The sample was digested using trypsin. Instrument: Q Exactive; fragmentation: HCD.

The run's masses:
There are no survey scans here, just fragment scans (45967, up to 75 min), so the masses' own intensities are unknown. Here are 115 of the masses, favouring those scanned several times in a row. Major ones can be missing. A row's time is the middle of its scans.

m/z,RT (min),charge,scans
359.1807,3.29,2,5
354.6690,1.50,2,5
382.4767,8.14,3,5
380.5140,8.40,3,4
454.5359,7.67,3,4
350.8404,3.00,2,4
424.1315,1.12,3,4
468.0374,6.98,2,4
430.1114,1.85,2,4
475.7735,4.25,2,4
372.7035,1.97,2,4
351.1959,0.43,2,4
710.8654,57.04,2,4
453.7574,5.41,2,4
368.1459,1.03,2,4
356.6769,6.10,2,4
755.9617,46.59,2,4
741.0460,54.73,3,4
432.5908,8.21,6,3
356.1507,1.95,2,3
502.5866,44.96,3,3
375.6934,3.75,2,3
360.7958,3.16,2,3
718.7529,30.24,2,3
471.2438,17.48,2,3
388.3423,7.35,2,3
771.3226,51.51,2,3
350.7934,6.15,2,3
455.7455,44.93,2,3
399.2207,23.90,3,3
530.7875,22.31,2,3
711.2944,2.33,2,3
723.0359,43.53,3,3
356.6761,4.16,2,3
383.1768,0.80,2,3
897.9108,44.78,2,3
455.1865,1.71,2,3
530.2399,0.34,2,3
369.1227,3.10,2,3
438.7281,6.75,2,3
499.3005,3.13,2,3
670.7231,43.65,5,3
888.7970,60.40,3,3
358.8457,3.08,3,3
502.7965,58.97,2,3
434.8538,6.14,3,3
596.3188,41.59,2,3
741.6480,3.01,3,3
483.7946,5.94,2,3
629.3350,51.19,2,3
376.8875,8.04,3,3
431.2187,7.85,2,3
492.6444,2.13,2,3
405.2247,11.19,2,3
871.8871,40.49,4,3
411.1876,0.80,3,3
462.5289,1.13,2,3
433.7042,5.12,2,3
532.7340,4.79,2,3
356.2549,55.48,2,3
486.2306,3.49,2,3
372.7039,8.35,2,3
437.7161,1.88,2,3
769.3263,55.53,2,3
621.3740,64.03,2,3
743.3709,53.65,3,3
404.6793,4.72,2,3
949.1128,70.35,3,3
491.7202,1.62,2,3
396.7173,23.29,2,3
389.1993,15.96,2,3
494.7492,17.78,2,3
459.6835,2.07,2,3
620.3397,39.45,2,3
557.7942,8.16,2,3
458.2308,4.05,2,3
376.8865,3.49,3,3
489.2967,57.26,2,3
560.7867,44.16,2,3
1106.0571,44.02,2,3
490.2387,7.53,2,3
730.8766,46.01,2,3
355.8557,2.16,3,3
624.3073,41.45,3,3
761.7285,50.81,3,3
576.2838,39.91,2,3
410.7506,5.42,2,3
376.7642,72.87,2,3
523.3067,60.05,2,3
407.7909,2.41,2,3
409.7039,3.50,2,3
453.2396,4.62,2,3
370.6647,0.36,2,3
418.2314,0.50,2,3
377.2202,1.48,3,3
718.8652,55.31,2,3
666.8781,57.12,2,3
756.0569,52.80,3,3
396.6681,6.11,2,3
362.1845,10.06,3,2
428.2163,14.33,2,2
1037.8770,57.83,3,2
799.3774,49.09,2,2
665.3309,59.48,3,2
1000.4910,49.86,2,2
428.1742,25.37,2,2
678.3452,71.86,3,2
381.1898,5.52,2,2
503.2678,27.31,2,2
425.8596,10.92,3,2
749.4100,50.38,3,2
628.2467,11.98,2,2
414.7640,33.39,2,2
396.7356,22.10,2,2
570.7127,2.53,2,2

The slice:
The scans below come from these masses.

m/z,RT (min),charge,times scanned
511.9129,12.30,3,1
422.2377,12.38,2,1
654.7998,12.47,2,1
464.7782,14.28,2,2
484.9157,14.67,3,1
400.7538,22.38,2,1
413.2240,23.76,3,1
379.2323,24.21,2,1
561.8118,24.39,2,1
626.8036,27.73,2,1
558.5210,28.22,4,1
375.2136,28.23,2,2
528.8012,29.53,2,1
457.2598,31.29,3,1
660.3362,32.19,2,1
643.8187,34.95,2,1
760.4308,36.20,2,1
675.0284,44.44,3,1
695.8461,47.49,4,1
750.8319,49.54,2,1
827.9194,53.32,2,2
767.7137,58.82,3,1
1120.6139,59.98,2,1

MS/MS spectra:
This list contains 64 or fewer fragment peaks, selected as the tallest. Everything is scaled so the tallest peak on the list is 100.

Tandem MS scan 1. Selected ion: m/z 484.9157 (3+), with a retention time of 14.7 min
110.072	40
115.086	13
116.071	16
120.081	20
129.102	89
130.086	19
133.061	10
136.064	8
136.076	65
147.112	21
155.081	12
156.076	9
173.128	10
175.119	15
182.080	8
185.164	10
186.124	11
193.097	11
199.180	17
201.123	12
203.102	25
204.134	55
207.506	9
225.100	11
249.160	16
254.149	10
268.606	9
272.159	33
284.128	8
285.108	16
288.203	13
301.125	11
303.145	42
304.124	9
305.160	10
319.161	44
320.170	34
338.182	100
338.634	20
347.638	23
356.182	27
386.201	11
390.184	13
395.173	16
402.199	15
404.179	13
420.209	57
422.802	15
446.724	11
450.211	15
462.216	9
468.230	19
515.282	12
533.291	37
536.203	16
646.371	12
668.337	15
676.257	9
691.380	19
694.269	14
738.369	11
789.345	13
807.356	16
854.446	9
Rank 1: M[Oxidation]NHHASLIITN[Deamidated]GK
Chance of being right: 0.50
Also possible: M[Oxidation]NHHASLILTN[Deamidated]GK, probability 0.50
Ions assigned under the best match: 110.072 imm. H; 129.102 y1-H2O; 130.086 y1-NH3; 147.112 y1; 186.124 y2-H2O; 204.134 y2; 254.149 internal-ASL-H2O; 268.606 b4 2+; 272.159 internal-ASL; 304.124 b5 2+; 319.161 y3; 338.634 b6-H2O 2+; 347.638 b6 2+; 395.173 b7-H2O 2+; 402.199 y4-H2O; 404.179 b7 2+; 420.209 y4; 515.282 y5-H2O; 533.291 y5; 536.203 b4; 646.371 y6; 676.257 b6-H2O; 694.269 b6; 789.345 b7-H2O; 807.356 b7

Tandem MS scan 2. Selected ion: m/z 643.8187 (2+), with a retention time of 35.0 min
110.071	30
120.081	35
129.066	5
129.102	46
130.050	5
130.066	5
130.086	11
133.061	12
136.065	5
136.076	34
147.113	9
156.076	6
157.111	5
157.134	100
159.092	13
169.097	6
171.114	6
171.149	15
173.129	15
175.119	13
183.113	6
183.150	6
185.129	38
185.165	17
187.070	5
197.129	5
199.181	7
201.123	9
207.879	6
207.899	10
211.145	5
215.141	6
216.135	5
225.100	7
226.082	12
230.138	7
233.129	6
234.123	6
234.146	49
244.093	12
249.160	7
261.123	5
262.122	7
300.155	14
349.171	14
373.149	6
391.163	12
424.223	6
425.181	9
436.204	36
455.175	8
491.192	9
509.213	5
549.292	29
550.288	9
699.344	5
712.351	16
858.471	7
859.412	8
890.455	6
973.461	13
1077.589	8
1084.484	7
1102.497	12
Rank 1: AIENFYISN[Deamidated]SK
Chance of being right: 0.99
Ions assigned: 120.081 imm. F; 129.102 y1-H2O; 130.086 y1-NH3; 136.076 imm. Y; 147.113 y1; 157.134 a2; 173.129 internal-IS-CO; 183.113 internal-IS-H2O; 185.129 b2; 201.123 internal-IS; 216.135 y2-H2O; 226.082 internal-EN-H2O; 234.146 y2; 244.093 internal-EN; 349.171 y3; 373.149 internal-ENF-H2O; 391.163 internal-ENF; 424.223 internal-FYI; 425.181 internal-NFY; 436.204 y4; 549.292 y5; 712.351 y6; 859.412 y7; 973.461 y8; 1084.484 y9-H2O; 1102.497 y9

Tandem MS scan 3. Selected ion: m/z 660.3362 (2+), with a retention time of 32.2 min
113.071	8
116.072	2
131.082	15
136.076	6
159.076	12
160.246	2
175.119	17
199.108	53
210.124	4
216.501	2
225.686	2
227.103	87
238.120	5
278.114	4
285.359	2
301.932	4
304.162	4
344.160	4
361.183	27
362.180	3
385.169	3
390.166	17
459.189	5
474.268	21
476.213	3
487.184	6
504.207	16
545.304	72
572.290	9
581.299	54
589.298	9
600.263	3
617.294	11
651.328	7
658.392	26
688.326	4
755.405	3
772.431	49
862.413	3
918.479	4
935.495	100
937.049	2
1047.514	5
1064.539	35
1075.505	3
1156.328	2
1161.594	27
Rank 1: GTPEYNIALGER
Chance of being right: 0.99
Ions assigned: 131.082 a2; 136.076 imm. Y; 159.076 b2; 175.119 y1; 199.108 internal-TP; 227.103 internal-PE; 238.120 b3-H2O; 278.114 internal-YN; 304.162 y2; 344.160 y3-NH3; 361.183 y3; 385.169 b4; 390.166 internal-PEY; 474.268 y4; 504.207 internal-PEYN; 545.304 y5; 572.290 y10-H2O 2+; 581.299 y10 2+; 617.294 internal-PEYNI; 651.328 p-H2O 2+; 658.392 y6; 688.326 internal-PEYNIA; 755.405 y7-NH3; 772.431 y7; 935.495 y8; 1047.514 y9-NH3; 1064.539 y9; 1161.594 y10

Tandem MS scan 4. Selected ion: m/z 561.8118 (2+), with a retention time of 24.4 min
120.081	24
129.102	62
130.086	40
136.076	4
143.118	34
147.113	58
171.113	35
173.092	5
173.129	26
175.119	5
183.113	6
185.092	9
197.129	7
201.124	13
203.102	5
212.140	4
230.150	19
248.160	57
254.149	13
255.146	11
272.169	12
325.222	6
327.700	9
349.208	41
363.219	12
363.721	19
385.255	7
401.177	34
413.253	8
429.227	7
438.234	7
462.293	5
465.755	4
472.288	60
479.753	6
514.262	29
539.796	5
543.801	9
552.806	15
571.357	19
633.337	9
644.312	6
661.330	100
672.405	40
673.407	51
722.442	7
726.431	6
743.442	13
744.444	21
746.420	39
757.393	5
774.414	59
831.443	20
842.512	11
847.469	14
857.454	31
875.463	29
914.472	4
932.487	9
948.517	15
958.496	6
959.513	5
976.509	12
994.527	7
Rank 1: REDLFITTK
Chance of being right: 0.95
Ions assigned: 120.081 imm. F; 129.102 y1-H2O; 130.086 y1-NH3; 147.113 y1; 185.092 internal-TT-H2O; 203.102 internal-TT; 230.150 y2-H2O; 248.160 y2; 349.208 y3; 401.177 b3; 429.227 b7-H2O 2+; 438.234 b7 2+; 462.293 y4; 479.753 b8-H2O 2+; 514.262 b4; 552.806 p-H2O 2+; 633.337 a5; 661.330 b5; 722.442 y6; 746.420 a6; 757.393 b6-NH3; 774.414 b6; 847.469 a7; 857.454 b7-H2O; 875.463 b7; 948.517 a8; 958.496 b8-H2O; 976.509 b8

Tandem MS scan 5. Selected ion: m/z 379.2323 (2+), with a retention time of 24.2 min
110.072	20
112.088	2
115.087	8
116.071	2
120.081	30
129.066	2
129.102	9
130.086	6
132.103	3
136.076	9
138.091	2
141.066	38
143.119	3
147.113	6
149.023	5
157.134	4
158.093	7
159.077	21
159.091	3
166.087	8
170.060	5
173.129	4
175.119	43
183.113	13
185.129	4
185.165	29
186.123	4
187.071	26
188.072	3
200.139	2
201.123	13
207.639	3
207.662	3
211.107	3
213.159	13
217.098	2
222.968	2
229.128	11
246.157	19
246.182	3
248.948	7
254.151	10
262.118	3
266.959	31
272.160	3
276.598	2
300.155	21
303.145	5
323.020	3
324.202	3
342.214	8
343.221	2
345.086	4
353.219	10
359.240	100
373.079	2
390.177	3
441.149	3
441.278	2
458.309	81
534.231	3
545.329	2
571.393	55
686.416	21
Rank 1: ADLVLAR
Chance of being right: 0.95
Ions assigned: 112.088 imm. R-NH3; 157.134 internal-LA-CO; 158.093 y1-NH3; 159.077 a2; 175.119 y1; 185.129 internal-LA; 185.165 internal-LV-CO; 187.071 b2; 213.159 internal-LV; 229.128 y2-NH3; 246.157 y2; 272.160 a3; 300.155 b3; 342.214 y3-NH3; 359.240 y3; 441.278 y4-NH3; 458.309 y4; 571.393 y5; 686.416 y6

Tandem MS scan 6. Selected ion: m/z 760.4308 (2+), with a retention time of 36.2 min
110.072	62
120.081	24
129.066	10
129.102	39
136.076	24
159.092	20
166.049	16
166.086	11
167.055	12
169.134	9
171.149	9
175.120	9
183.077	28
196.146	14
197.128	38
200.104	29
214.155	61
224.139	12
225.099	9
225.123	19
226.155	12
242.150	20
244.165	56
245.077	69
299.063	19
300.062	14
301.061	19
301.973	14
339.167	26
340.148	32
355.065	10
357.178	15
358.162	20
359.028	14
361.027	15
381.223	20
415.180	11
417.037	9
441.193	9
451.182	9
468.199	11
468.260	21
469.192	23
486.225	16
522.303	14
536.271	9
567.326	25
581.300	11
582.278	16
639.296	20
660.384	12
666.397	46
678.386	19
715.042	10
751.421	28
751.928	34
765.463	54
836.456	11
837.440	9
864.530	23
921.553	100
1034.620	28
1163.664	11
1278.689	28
Rank 1: QLDELGVVVVSHPK
Chance of being right: 0.99
Ions assigned: 110.072 imm. H; 129.102 y1-H2O; 214.155 a2; 224.139 b2-H2O; 225.099 internal-SH; 225.123 b2-NH3; 226.155 y2-H2O; 242.150 b2; 244.165 y2; 245.077 internal-DE; 339.167 b3-H2O; 340.148 b3-NH3; 357.178 b3; 358.162 internal-LDE; 381.223 y3; 415.180 internal-DELG; 468.260 y4; 469.192 b4-NH3; 486.225 b4; 567.326 y5; 581.300 b5-H2O; 582.278 b5-NH3; 639.296 b6-NH3; 666.397 y6; 751.421 p-H2O 2+; 751.928 p-NH3 2+; 765.463 y7; 836.456 b8-H2O; 837.440 b8-NH3; 864.530 y8; 921.553 y9; 1034.620 y10; 1163.664 y11; 1278.689 y12

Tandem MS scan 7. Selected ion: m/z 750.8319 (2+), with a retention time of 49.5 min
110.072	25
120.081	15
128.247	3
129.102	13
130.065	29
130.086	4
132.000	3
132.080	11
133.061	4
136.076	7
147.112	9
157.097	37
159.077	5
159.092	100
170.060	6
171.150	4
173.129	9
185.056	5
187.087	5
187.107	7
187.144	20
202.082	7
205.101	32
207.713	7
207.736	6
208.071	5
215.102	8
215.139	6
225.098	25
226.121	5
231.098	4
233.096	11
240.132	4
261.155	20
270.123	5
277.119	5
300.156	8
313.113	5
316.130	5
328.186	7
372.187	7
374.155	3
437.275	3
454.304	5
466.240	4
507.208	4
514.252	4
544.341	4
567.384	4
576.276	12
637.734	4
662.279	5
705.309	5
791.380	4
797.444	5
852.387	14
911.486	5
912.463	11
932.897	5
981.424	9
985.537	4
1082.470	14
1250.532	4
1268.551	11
Rank 1: TMWTEFEWENK
Chance of being right: 0.99
Ions assigned: 120.081 imm. F; 129.102 y1-H2O; 130.086 y1-NH3; 147.112 y1; 159.092 imm. W; 205.101 a2; 231.098 internal-TE; 233.096 b2; 261.155 y2; 277.119 internal-EF; 316.130 internal-EW; 372.187 y3-H2O; 507.208 internal-TEFE; 576.276 y4; 705.309 y5; 852.387 y6; 981.424 y7; 1082.470 y8; 1250.532 y9-H2O; 1268.551 y9

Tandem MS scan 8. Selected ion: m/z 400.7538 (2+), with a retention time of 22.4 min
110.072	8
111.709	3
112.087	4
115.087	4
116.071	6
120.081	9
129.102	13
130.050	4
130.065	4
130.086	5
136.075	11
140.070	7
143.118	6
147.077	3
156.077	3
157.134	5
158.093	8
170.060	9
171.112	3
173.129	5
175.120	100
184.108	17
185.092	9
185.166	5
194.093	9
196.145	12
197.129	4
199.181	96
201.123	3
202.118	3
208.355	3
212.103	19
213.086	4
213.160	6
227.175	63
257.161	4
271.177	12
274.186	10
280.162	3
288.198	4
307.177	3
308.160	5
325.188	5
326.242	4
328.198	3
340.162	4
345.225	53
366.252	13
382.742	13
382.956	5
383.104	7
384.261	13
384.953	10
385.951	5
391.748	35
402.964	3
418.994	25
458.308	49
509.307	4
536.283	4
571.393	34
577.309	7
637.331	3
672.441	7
Rank 1: QTIIAVR
Chance of being right: 0.99
Ions assigned: 112.087 imm. R-NH3; 143.118 internal-AV-CO; 158.093 y1-NH3; 171.112 internal-AV; 175.120 y1; 199.181 internal-II-CO; 202.118 a2; 212.103 b2-H2O; 213.086 b2-NH3; 227.175 internal-II; 257.161 y2-NH3; 274.186 y2; 325.188 b3-H2O; 328.198 y3-NH3; 345.225 y3; 391.748 p-H2O 2+; 458.308 y4; 509.307 b5-H2O; 571.393 y5; 672.441 y6

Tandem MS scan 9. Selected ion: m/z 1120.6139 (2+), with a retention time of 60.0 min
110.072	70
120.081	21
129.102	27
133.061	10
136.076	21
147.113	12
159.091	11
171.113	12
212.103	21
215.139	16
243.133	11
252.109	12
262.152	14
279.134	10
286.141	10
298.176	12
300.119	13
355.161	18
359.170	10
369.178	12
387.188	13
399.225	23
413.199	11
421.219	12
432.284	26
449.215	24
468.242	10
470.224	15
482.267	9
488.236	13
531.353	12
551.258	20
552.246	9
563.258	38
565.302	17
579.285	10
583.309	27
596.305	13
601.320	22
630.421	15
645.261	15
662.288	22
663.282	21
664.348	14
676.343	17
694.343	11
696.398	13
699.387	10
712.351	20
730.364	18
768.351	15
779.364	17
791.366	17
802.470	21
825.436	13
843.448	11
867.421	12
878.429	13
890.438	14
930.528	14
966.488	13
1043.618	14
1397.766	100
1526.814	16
Rank 1: LGIDTTLEPEQLQGDVVTALK
Chance of being right: 0.99
Ions assigned: 129.102 y1-H2O; 147.113 y1; 171.113 b2; 286.141 internal-GID; 355.161 internal-PEQ; 387.188 internal-GIDT; 399.225 b4; 432.284 y4; 482.267 b5-H2O; 531.353 y5; 583.309 b6-H2O; 596.305 internal-PEQLQ; 601.320 b6; 630.421 y6; 696.398 b7-H2O; 699.387 y13 2+; 802.470 y8; 825.436 b8-H2O; 843.448 b8; 930.528 y9; 1043.618 y10; 1397.766 y13; 1526.814 y14

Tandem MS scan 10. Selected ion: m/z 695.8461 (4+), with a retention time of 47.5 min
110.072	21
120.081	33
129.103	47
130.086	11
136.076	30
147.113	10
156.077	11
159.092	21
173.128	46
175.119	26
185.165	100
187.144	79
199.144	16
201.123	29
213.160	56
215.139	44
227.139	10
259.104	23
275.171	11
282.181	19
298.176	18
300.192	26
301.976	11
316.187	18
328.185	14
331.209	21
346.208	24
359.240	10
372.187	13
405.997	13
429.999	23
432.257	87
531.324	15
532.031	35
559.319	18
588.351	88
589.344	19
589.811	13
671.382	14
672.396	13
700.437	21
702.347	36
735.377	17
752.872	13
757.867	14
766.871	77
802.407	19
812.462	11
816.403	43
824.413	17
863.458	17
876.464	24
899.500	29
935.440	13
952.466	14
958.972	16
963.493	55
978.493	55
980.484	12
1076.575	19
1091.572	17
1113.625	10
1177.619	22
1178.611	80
Rank 1: SGNIVLHTDHTLDEVLGDEM[Oxidation]GVTGVR
Chance of being right: 0.90
Ions assigned: 110.072 imm. H; 175.119 y1; 259.104 b3; 331.209 y3; 372.187 b4; 432.257 y4; 531.324 y5; 588.351 y6; 671.382 y7-CH4SO; 702.347 b13 2+; 735.377 y7; 757.867 b14-H2O 2+; 766.871 b14 2+; 816.403 b15 2+; 958.972 b18 2+

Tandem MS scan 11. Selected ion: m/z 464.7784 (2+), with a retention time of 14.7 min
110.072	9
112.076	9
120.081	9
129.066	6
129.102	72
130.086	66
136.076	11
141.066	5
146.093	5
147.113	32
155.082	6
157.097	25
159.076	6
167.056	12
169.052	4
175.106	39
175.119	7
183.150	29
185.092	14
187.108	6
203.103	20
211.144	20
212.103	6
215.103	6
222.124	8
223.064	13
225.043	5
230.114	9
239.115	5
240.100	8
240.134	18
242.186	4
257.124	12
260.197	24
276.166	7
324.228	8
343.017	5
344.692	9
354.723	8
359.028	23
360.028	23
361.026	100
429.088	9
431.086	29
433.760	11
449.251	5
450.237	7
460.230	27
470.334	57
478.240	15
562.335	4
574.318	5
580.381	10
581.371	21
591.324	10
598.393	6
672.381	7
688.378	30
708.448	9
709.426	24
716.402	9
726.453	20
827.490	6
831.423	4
Rank 1: TTQQPIIK
Chance of being right: 0.99
Ions assigned: 129.102 y1-H2O; 130.086 y1-NH3; 147.113 y1; 175.106 a2; 185.092 b2-H2O; 203.103 b2; 242.186 y2-H2O; 260.197 y2; 324.228 internal-PII; 470.334 y4; 581.371 y5-NH3; 598.393 y5; 709.426 y6-NH3; 726.453 y6

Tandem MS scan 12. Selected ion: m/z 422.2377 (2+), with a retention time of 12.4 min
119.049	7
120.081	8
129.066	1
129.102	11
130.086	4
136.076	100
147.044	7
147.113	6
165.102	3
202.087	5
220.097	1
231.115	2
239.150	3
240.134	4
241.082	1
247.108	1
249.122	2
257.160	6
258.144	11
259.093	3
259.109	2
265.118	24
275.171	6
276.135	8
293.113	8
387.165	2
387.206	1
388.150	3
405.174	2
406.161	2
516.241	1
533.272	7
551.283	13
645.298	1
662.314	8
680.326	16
Rank 1: not identified

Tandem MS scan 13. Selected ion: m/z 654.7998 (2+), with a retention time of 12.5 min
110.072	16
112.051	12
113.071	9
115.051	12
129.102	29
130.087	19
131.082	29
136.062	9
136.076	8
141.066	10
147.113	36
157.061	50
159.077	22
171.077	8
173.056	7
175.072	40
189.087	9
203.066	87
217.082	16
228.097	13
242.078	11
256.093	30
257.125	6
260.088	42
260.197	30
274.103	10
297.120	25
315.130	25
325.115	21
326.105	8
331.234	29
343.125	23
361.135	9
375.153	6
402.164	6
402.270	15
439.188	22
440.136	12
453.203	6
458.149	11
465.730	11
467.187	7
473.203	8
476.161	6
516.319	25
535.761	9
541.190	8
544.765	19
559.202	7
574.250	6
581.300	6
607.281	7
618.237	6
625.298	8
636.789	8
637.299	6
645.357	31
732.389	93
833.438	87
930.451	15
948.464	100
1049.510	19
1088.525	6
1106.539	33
Rank 1: SDGTDTSENAALK
Chance of being right: 0.99
Ions assigned: 129.102 y1-H2O; 130.087 y1-NH3; 131.082 internal-GT-CO; 141.066 internal-GT-H2O; 147.113 y1; 159.077 internal-GT; 171.077 internal-TS-H2O; 173.056 internal-DG; 175.072 a2; 189.087 internal-TS; 203.066 b2; 217.082 internal-TD; 242.078 b3-H2O; 256.093 internal-DGT-H2O; 257.125 internal-NAA; 260.088 b3; 260.197 y2; 274.103 internal-DGT; 297.120 internal-ENA-H2O; 315.130 internal-ENA; 331.234 y3; 343.125 b4-H2O; 361.135 b4; 375.153 internal-GTDT; 402.164 internal-SENA; 402.270 y4; 458.149 b5-H2O; 465.730 y9-H2O 2+; 476.161 b5; 516.319 y5; 544.765 y11-H2O 2+; 559.202 b6-H2O; 645.357 y6; 732.389 y7; 833.438 y8; 930.451 y9-H2O; 948.464 y9; 1049.510 y10; 1088.525 y11-H2O; 1106.539 y11

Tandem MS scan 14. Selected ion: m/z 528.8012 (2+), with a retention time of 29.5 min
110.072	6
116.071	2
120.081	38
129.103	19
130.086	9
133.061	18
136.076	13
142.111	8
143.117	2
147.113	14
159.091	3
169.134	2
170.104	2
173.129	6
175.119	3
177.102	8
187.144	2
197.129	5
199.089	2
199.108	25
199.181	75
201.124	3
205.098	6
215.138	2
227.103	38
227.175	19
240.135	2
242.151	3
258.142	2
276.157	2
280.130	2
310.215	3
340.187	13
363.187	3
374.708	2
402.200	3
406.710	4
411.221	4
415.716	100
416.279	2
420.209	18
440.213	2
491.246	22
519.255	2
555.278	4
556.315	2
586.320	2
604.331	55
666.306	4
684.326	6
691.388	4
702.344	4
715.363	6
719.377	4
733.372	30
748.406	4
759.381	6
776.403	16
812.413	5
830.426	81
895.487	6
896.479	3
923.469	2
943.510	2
Rank 1: ILPELAGSEK
Chance of being right: 0.99
Ions assigned: 129.103 y1-H2O; 130.086 y1-NH3; 147.113 y1; 199.108 internal-PE-CO; 199.181 a2; 227.103 internal-PE; 227.175 b2; 242.151 internal-LAG; 258.142 y2-H2O; 276.157 y2; 340.187 internal-LPE; 363.187 y3; 402.200 y4-H2O; 406.710 y8-H2O 2+; 411.221 internal-PELA; 415.716 y8 2+; 420.209 y4; 491.246 y5; 555.278 internal-PELAGS; 586.320 y6-H2O; 604.331 y6; 715.363 y7-H2O; 733.372 y7; 812.413 y8-H2O; 830.426 y8; 943.510 y9

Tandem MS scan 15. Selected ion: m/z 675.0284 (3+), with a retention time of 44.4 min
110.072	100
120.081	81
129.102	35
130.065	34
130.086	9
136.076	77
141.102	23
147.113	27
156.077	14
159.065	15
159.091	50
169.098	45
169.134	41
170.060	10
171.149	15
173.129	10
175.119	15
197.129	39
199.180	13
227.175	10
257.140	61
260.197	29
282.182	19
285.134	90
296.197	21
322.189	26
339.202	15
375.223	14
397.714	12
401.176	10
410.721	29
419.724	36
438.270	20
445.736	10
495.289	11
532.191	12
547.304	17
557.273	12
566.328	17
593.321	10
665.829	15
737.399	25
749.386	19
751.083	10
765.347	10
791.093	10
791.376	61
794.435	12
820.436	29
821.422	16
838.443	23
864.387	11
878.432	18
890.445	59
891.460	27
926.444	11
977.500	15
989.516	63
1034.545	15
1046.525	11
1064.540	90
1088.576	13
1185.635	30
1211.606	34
Rank 1: PAIGVGAGNTPVVVDETADIK
Chance of being right: 0.99
Ions assigned: 129.102 y1-H2O; 130.086 y1-NH3; 141.102 a2; 147.113 y1; 169.098 b2; 260.197 y2; 282.182 b3; 296.197 internal-PVV; 339.202 b4; 375.223 y3; 438.270 b5; 495.289 b6; 547.304 y5; 566.328 b7; 593.321 y11 2+; 737.399 b9; 791.376 y7; 820.436 b10-H2O; 821.422 b10-NH3; 838.443 b10; 890.445 y8; 989.516 y9; 1034.545 b12; 1088.576 y10; 1185.635 y11

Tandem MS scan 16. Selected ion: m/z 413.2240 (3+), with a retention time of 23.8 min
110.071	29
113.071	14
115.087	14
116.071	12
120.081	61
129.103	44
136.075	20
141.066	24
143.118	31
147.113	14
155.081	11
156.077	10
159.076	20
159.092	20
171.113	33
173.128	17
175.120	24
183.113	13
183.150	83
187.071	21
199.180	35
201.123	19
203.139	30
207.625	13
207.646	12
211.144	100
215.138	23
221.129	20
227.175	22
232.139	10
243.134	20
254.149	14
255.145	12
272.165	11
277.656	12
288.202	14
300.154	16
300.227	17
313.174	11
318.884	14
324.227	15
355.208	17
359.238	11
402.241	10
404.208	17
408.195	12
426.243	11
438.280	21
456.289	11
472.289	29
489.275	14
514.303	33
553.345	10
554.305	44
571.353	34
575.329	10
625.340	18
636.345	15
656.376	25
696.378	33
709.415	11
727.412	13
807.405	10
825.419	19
Rank 1: ADLLEAAGAAHAK
Chance of being right: 0.99
Ions assigned: 110.071 imm. H; 129.103 y1-H2O; 147.113 y1; 159.076 a2; 187.071 b2; 201.123 y2-NH3; 277.656 y6 2+; 300.154 b3; 313.174 y7 2+; 355.208 y3; 404.208 y9-H2O 2+; 426.243 y4; 554.305 y6; 625.340 y7; 696.378 y8; 807.405 y9-H2O; 825.419 y9

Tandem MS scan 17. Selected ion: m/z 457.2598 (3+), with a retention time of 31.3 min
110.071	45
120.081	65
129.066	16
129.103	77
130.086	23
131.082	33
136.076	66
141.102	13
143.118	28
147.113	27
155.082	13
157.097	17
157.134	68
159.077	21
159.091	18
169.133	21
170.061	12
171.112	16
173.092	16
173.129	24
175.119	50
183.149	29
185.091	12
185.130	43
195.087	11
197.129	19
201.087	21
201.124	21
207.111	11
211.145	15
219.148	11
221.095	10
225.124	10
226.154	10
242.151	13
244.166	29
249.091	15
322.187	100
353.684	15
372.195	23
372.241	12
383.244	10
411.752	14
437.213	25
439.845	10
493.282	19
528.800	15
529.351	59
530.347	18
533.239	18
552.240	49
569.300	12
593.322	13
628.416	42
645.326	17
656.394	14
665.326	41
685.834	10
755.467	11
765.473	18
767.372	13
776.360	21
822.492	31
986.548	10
Rank 1: LAEAYGHVGIAIR
Chance of being right: 0.99
Ions assigned: 110.071 imm. H; 136.076 imm. Y; 157.134 a2; 175.119 y1; 185.130 b2; 242.151 internal-GIA; 383.244 y7 2+; 411.752 y8 2+; 493.282 y9 2+; 528.800 y10 2+; 529.351 y5; 593.322 y11 2+; 628.416 y6; 765.473 y7; 822.492 y8

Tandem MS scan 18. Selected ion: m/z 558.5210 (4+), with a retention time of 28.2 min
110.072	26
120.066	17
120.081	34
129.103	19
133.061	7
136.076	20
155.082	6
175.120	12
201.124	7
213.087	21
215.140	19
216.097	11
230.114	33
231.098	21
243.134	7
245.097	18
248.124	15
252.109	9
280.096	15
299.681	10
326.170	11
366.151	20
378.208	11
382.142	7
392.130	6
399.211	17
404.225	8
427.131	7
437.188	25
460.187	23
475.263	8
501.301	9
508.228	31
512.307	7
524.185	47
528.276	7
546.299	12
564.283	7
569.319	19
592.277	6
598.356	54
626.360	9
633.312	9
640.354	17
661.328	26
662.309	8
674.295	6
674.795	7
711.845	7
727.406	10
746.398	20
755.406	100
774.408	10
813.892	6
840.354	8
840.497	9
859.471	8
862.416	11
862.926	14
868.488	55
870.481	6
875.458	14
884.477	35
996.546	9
Rank 1: HNNAAPGFSQAHDPFAGLSHR
Chance of being right: 0.99
Ions assigned: 110.072 imm. H; 120.081 imm. F; 175.120 y1; 252.109 b2; 366.151 b3; 399.211 y3; 437.188 b4; 508.228 b5; 569.319 y5; 640.354 y6; 662.309 b7; 674.295 b13 2+; 674.795 b13 2+ isotope; 711.845 y13 2+; 813.892 y15 2+; 862.416 y16 2+; 884.477 y8

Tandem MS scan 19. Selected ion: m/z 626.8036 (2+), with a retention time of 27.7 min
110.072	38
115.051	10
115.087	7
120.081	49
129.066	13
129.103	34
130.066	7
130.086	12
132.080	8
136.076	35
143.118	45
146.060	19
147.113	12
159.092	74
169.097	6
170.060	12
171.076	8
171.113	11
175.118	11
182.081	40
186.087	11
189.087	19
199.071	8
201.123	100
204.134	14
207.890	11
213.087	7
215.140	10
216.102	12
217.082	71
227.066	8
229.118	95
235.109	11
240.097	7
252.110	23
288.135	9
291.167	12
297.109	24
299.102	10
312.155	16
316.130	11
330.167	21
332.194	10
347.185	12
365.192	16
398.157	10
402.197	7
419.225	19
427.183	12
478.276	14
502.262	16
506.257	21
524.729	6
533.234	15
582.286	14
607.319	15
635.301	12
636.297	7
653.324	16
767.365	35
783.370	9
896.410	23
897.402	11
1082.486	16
Rank 1: GIWENAYQGSK
Chance of being right: 0.99
Ions assigned: 129.103 y1-H2O; 130.086 y1-NH3; 136.076 imm. Y; 143.118 a2; 147.113 y1; 159.092 imm. W; 171.113 b2; 291.167 y3; 402.197 y4-NH3; 419.225 y4; 533.234 y9-NH3 2+; 582.286 y5; 636.297 y6-NH3; 653.324 y6; 767.365 y7; 896.410 y8; 1082.486 y9

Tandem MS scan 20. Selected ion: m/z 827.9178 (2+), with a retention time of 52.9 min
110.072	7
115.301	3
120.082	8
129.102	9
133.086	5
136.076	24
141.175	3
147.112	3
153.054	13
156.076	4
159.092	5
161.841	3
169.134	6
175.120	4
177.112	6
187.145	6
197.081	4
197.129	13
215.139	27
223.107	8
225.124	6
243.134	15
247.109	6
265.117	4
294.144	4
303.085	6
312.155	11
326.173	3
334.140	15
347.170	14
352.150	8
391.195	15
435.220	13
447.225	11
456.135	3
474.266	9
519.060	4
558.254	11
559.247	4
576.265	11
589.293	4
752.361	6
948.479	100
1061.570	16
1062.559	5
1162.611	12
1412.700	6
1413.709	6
Rank 1: EISYTLPVYDELGR
Chance of being right: 0.99
Ions assigned: 136.076 imm. Y; 169.134 internal-PV-CO; 175.120 y1; 197.129 internal-PV; 215.139 a2; 225.124 b2-H2O; 243.134 b2; 247.109 internal-YT-H2O; 265.117 internal-YT; 312.155 b3-H2O; 334.140 internal-SYT-H2O; 352.150 internal-SYT; 474.266 y4; 576.265 b5-H2O; 589.293 y5; 752.361 y6; 948.479 y8; 1061.570 y9; 1162.611 y10; 1412.700 y12; 1413.709 y12 isotope

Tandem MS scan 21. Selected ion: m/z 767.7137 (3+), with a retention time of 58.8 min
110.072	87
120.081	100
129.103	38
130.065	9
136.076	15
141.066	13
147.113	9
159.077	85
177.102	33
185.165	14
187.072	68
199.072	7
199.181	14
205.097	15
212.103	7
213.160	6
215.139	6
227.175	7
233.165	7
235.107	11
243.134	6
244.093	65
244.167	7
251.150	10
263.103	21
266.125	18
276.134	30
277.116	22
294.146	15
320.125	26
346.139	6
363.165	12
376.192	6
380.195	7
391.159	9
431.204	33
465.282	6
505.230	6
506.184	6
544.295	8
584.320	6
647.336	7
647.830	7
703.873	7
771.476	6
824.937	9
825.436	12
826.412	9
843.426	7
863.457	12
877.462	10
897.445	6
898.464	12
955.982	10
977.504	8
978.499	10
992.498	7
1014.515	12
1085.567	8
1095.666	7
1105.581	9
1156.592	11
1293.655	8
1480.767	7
Rank 1: DAGFDFIELHAAHGYLLHQF
Chance of being right: 0.99
Ions assigned: 110.072 imm. H; 120.081 imm. F; 136.076 imm. Y; 159.077 a2; 177.102 internal-GF-CO; 187.072 b2; 199.181 internal-LL-CO; 205.097 internal-GF; 215.139 internal-IE-CO; 227.175 internal-LL; 235.107 internal-FD-CO; 243.134 internal-IE; 244.093 b3; 251.150 internal-LH; 263.103 internal-FD; 266.125 internal-HQ; 276.134 y2-H2O; 277.116 y2-NH3; 294.146 y2; 320.125 internal-GFD; 363.165 a4; 380.195 internal-ELH; 391.159 b4; 431.204 y3; 505.230 internal-DFIE; 506.184 b5; 544.295 y4; 647.336 y11 2+; 703.873 y12 2+; 824.937 y14 2+; 825.436 y14 2+ isotope; 877.462 y7; 898.464 y15 2+; 955.982 y16 2+; 1014.515 y8; 1085.567 y9; 1156.592 y10; 1293.655 y11

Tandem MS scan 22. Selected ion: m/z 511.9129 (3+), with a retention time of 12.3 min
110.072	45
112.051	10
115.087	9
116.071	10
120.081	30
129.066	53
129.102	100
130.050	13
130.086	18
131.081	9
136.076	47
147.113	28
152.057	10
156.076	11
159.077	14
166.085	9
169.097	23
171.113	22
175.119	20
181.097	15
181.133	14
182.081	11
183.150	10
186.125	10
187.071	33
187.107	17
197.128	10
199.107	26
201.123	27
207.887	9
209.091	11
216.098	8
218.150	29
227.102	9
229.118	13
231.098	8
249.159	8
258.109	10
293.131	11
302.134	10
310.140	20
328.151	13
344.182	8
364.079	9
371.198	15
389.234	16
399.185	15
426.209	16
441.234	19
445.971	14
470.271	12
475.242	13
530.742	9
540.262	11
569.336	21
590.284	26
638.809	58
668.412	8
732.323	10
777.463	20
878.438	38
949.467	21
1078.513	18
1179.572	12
Rank 1: AGEPTEAPYRDEAK
Chance of being right: 0.99
Ions assigned: 129.066 b2; 129.102 y1-H2O; 130.086 y1-NH3; 136.076 imm. Y; 147.113 y1; 201.123 y2-NH3; 218.150 y2; 258.109 b3; 302.134 internal-TEA; 310.140 internal-EPT-H2O; 328.151 internal-EPT; 399.185 internal-PTEA; 426.209 y11 3+; 475.242 y8 2+; 590.284 y10 2+; 638.809 y11 2+; 878.438 y7; 949.467 y8; 1078.513 y9; 1179.572 y10

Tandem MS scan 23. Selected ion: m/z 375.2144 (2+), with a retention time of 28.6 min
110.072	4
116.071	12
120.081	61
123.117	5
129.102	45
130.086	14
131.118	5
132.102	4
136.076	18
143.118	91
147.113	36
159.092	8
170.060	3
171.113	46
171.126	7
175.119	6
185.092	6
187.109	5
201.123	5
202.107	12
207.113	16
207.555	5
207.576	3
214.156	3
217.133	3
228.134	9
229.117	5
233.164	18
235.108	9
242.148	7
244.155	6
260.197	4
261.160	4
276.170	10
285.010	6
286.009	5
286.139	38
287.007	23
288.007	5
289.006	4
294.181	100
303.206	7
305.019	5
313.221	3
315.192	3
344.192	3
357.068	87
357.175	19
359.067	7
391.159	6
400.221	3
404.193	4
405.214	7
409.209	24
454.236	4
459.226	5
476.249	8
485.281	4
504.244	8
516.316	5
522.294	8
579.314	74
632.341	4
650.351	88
Rank 1: VAGLDFK
Chance of being right: 0.99
Ions assigned: 120.081 imm. F; 129.102 y1-H2O; 130.086 y1-NH3; 143.118 a2; 147.113 y1; 171.113 b2; 201.123 internal-LD-CO; 228.134 b3; 229.117 internal-LD; 242.148 internal-AGL; 276.170 y2-H2O; 286.139 internal-GLD; 294.181 y2; 357.175 internal-AGLD; 409.209 y3; 522.294 y4; 579.314 y5; 632.341 y6-H2O; 650.351 y6

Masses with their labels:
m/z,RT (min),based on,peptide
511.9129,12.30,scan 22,AGEPTEAPYRDEAK
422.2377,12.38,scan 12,unassigned
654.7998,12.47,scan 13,SDGTDTSENAALK
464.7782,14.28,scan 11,TTQQPIIK
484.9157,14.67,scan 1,M[Oxidation]NHHASLIITN[Deamidated]GK (I or L uncertain)
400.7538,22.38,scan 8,QTIIAVR
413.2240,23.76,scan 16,ADLLEAAGAAHAK
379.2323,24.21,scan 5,ADLVLAR
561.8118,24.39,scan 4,REDLFITTK
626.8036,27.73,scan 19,GIWENAYQGSK
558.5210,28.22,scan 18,HNNAAPGFSQAHDPFAGLSHR
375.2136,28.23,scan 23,VAGLDFK
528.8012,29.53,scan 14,ILPELAGSEK
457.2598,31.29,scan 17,LAEAYGHVGIAIR
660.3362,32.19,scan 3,GTPEYNIALGER
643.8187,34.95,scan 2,AIENFYISN[Deamidated]SK
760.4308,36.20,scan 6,QLDELGVVVVSHPK
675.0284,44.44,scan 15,PAIGVGAGNTPVVVDETADIK
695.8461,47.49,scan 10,SGNIVLHTDHTLDEVLGDEM[Oxidation]GVTGVR
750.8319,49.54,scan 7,TMWTEFEWENK
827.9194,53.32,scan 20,EISYTLPVYDELGR
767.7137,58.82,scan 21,DAGFDFIELHAAHGYLLHQF
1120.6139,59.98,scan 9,LGIDTTLEPEQLQGDVVTALK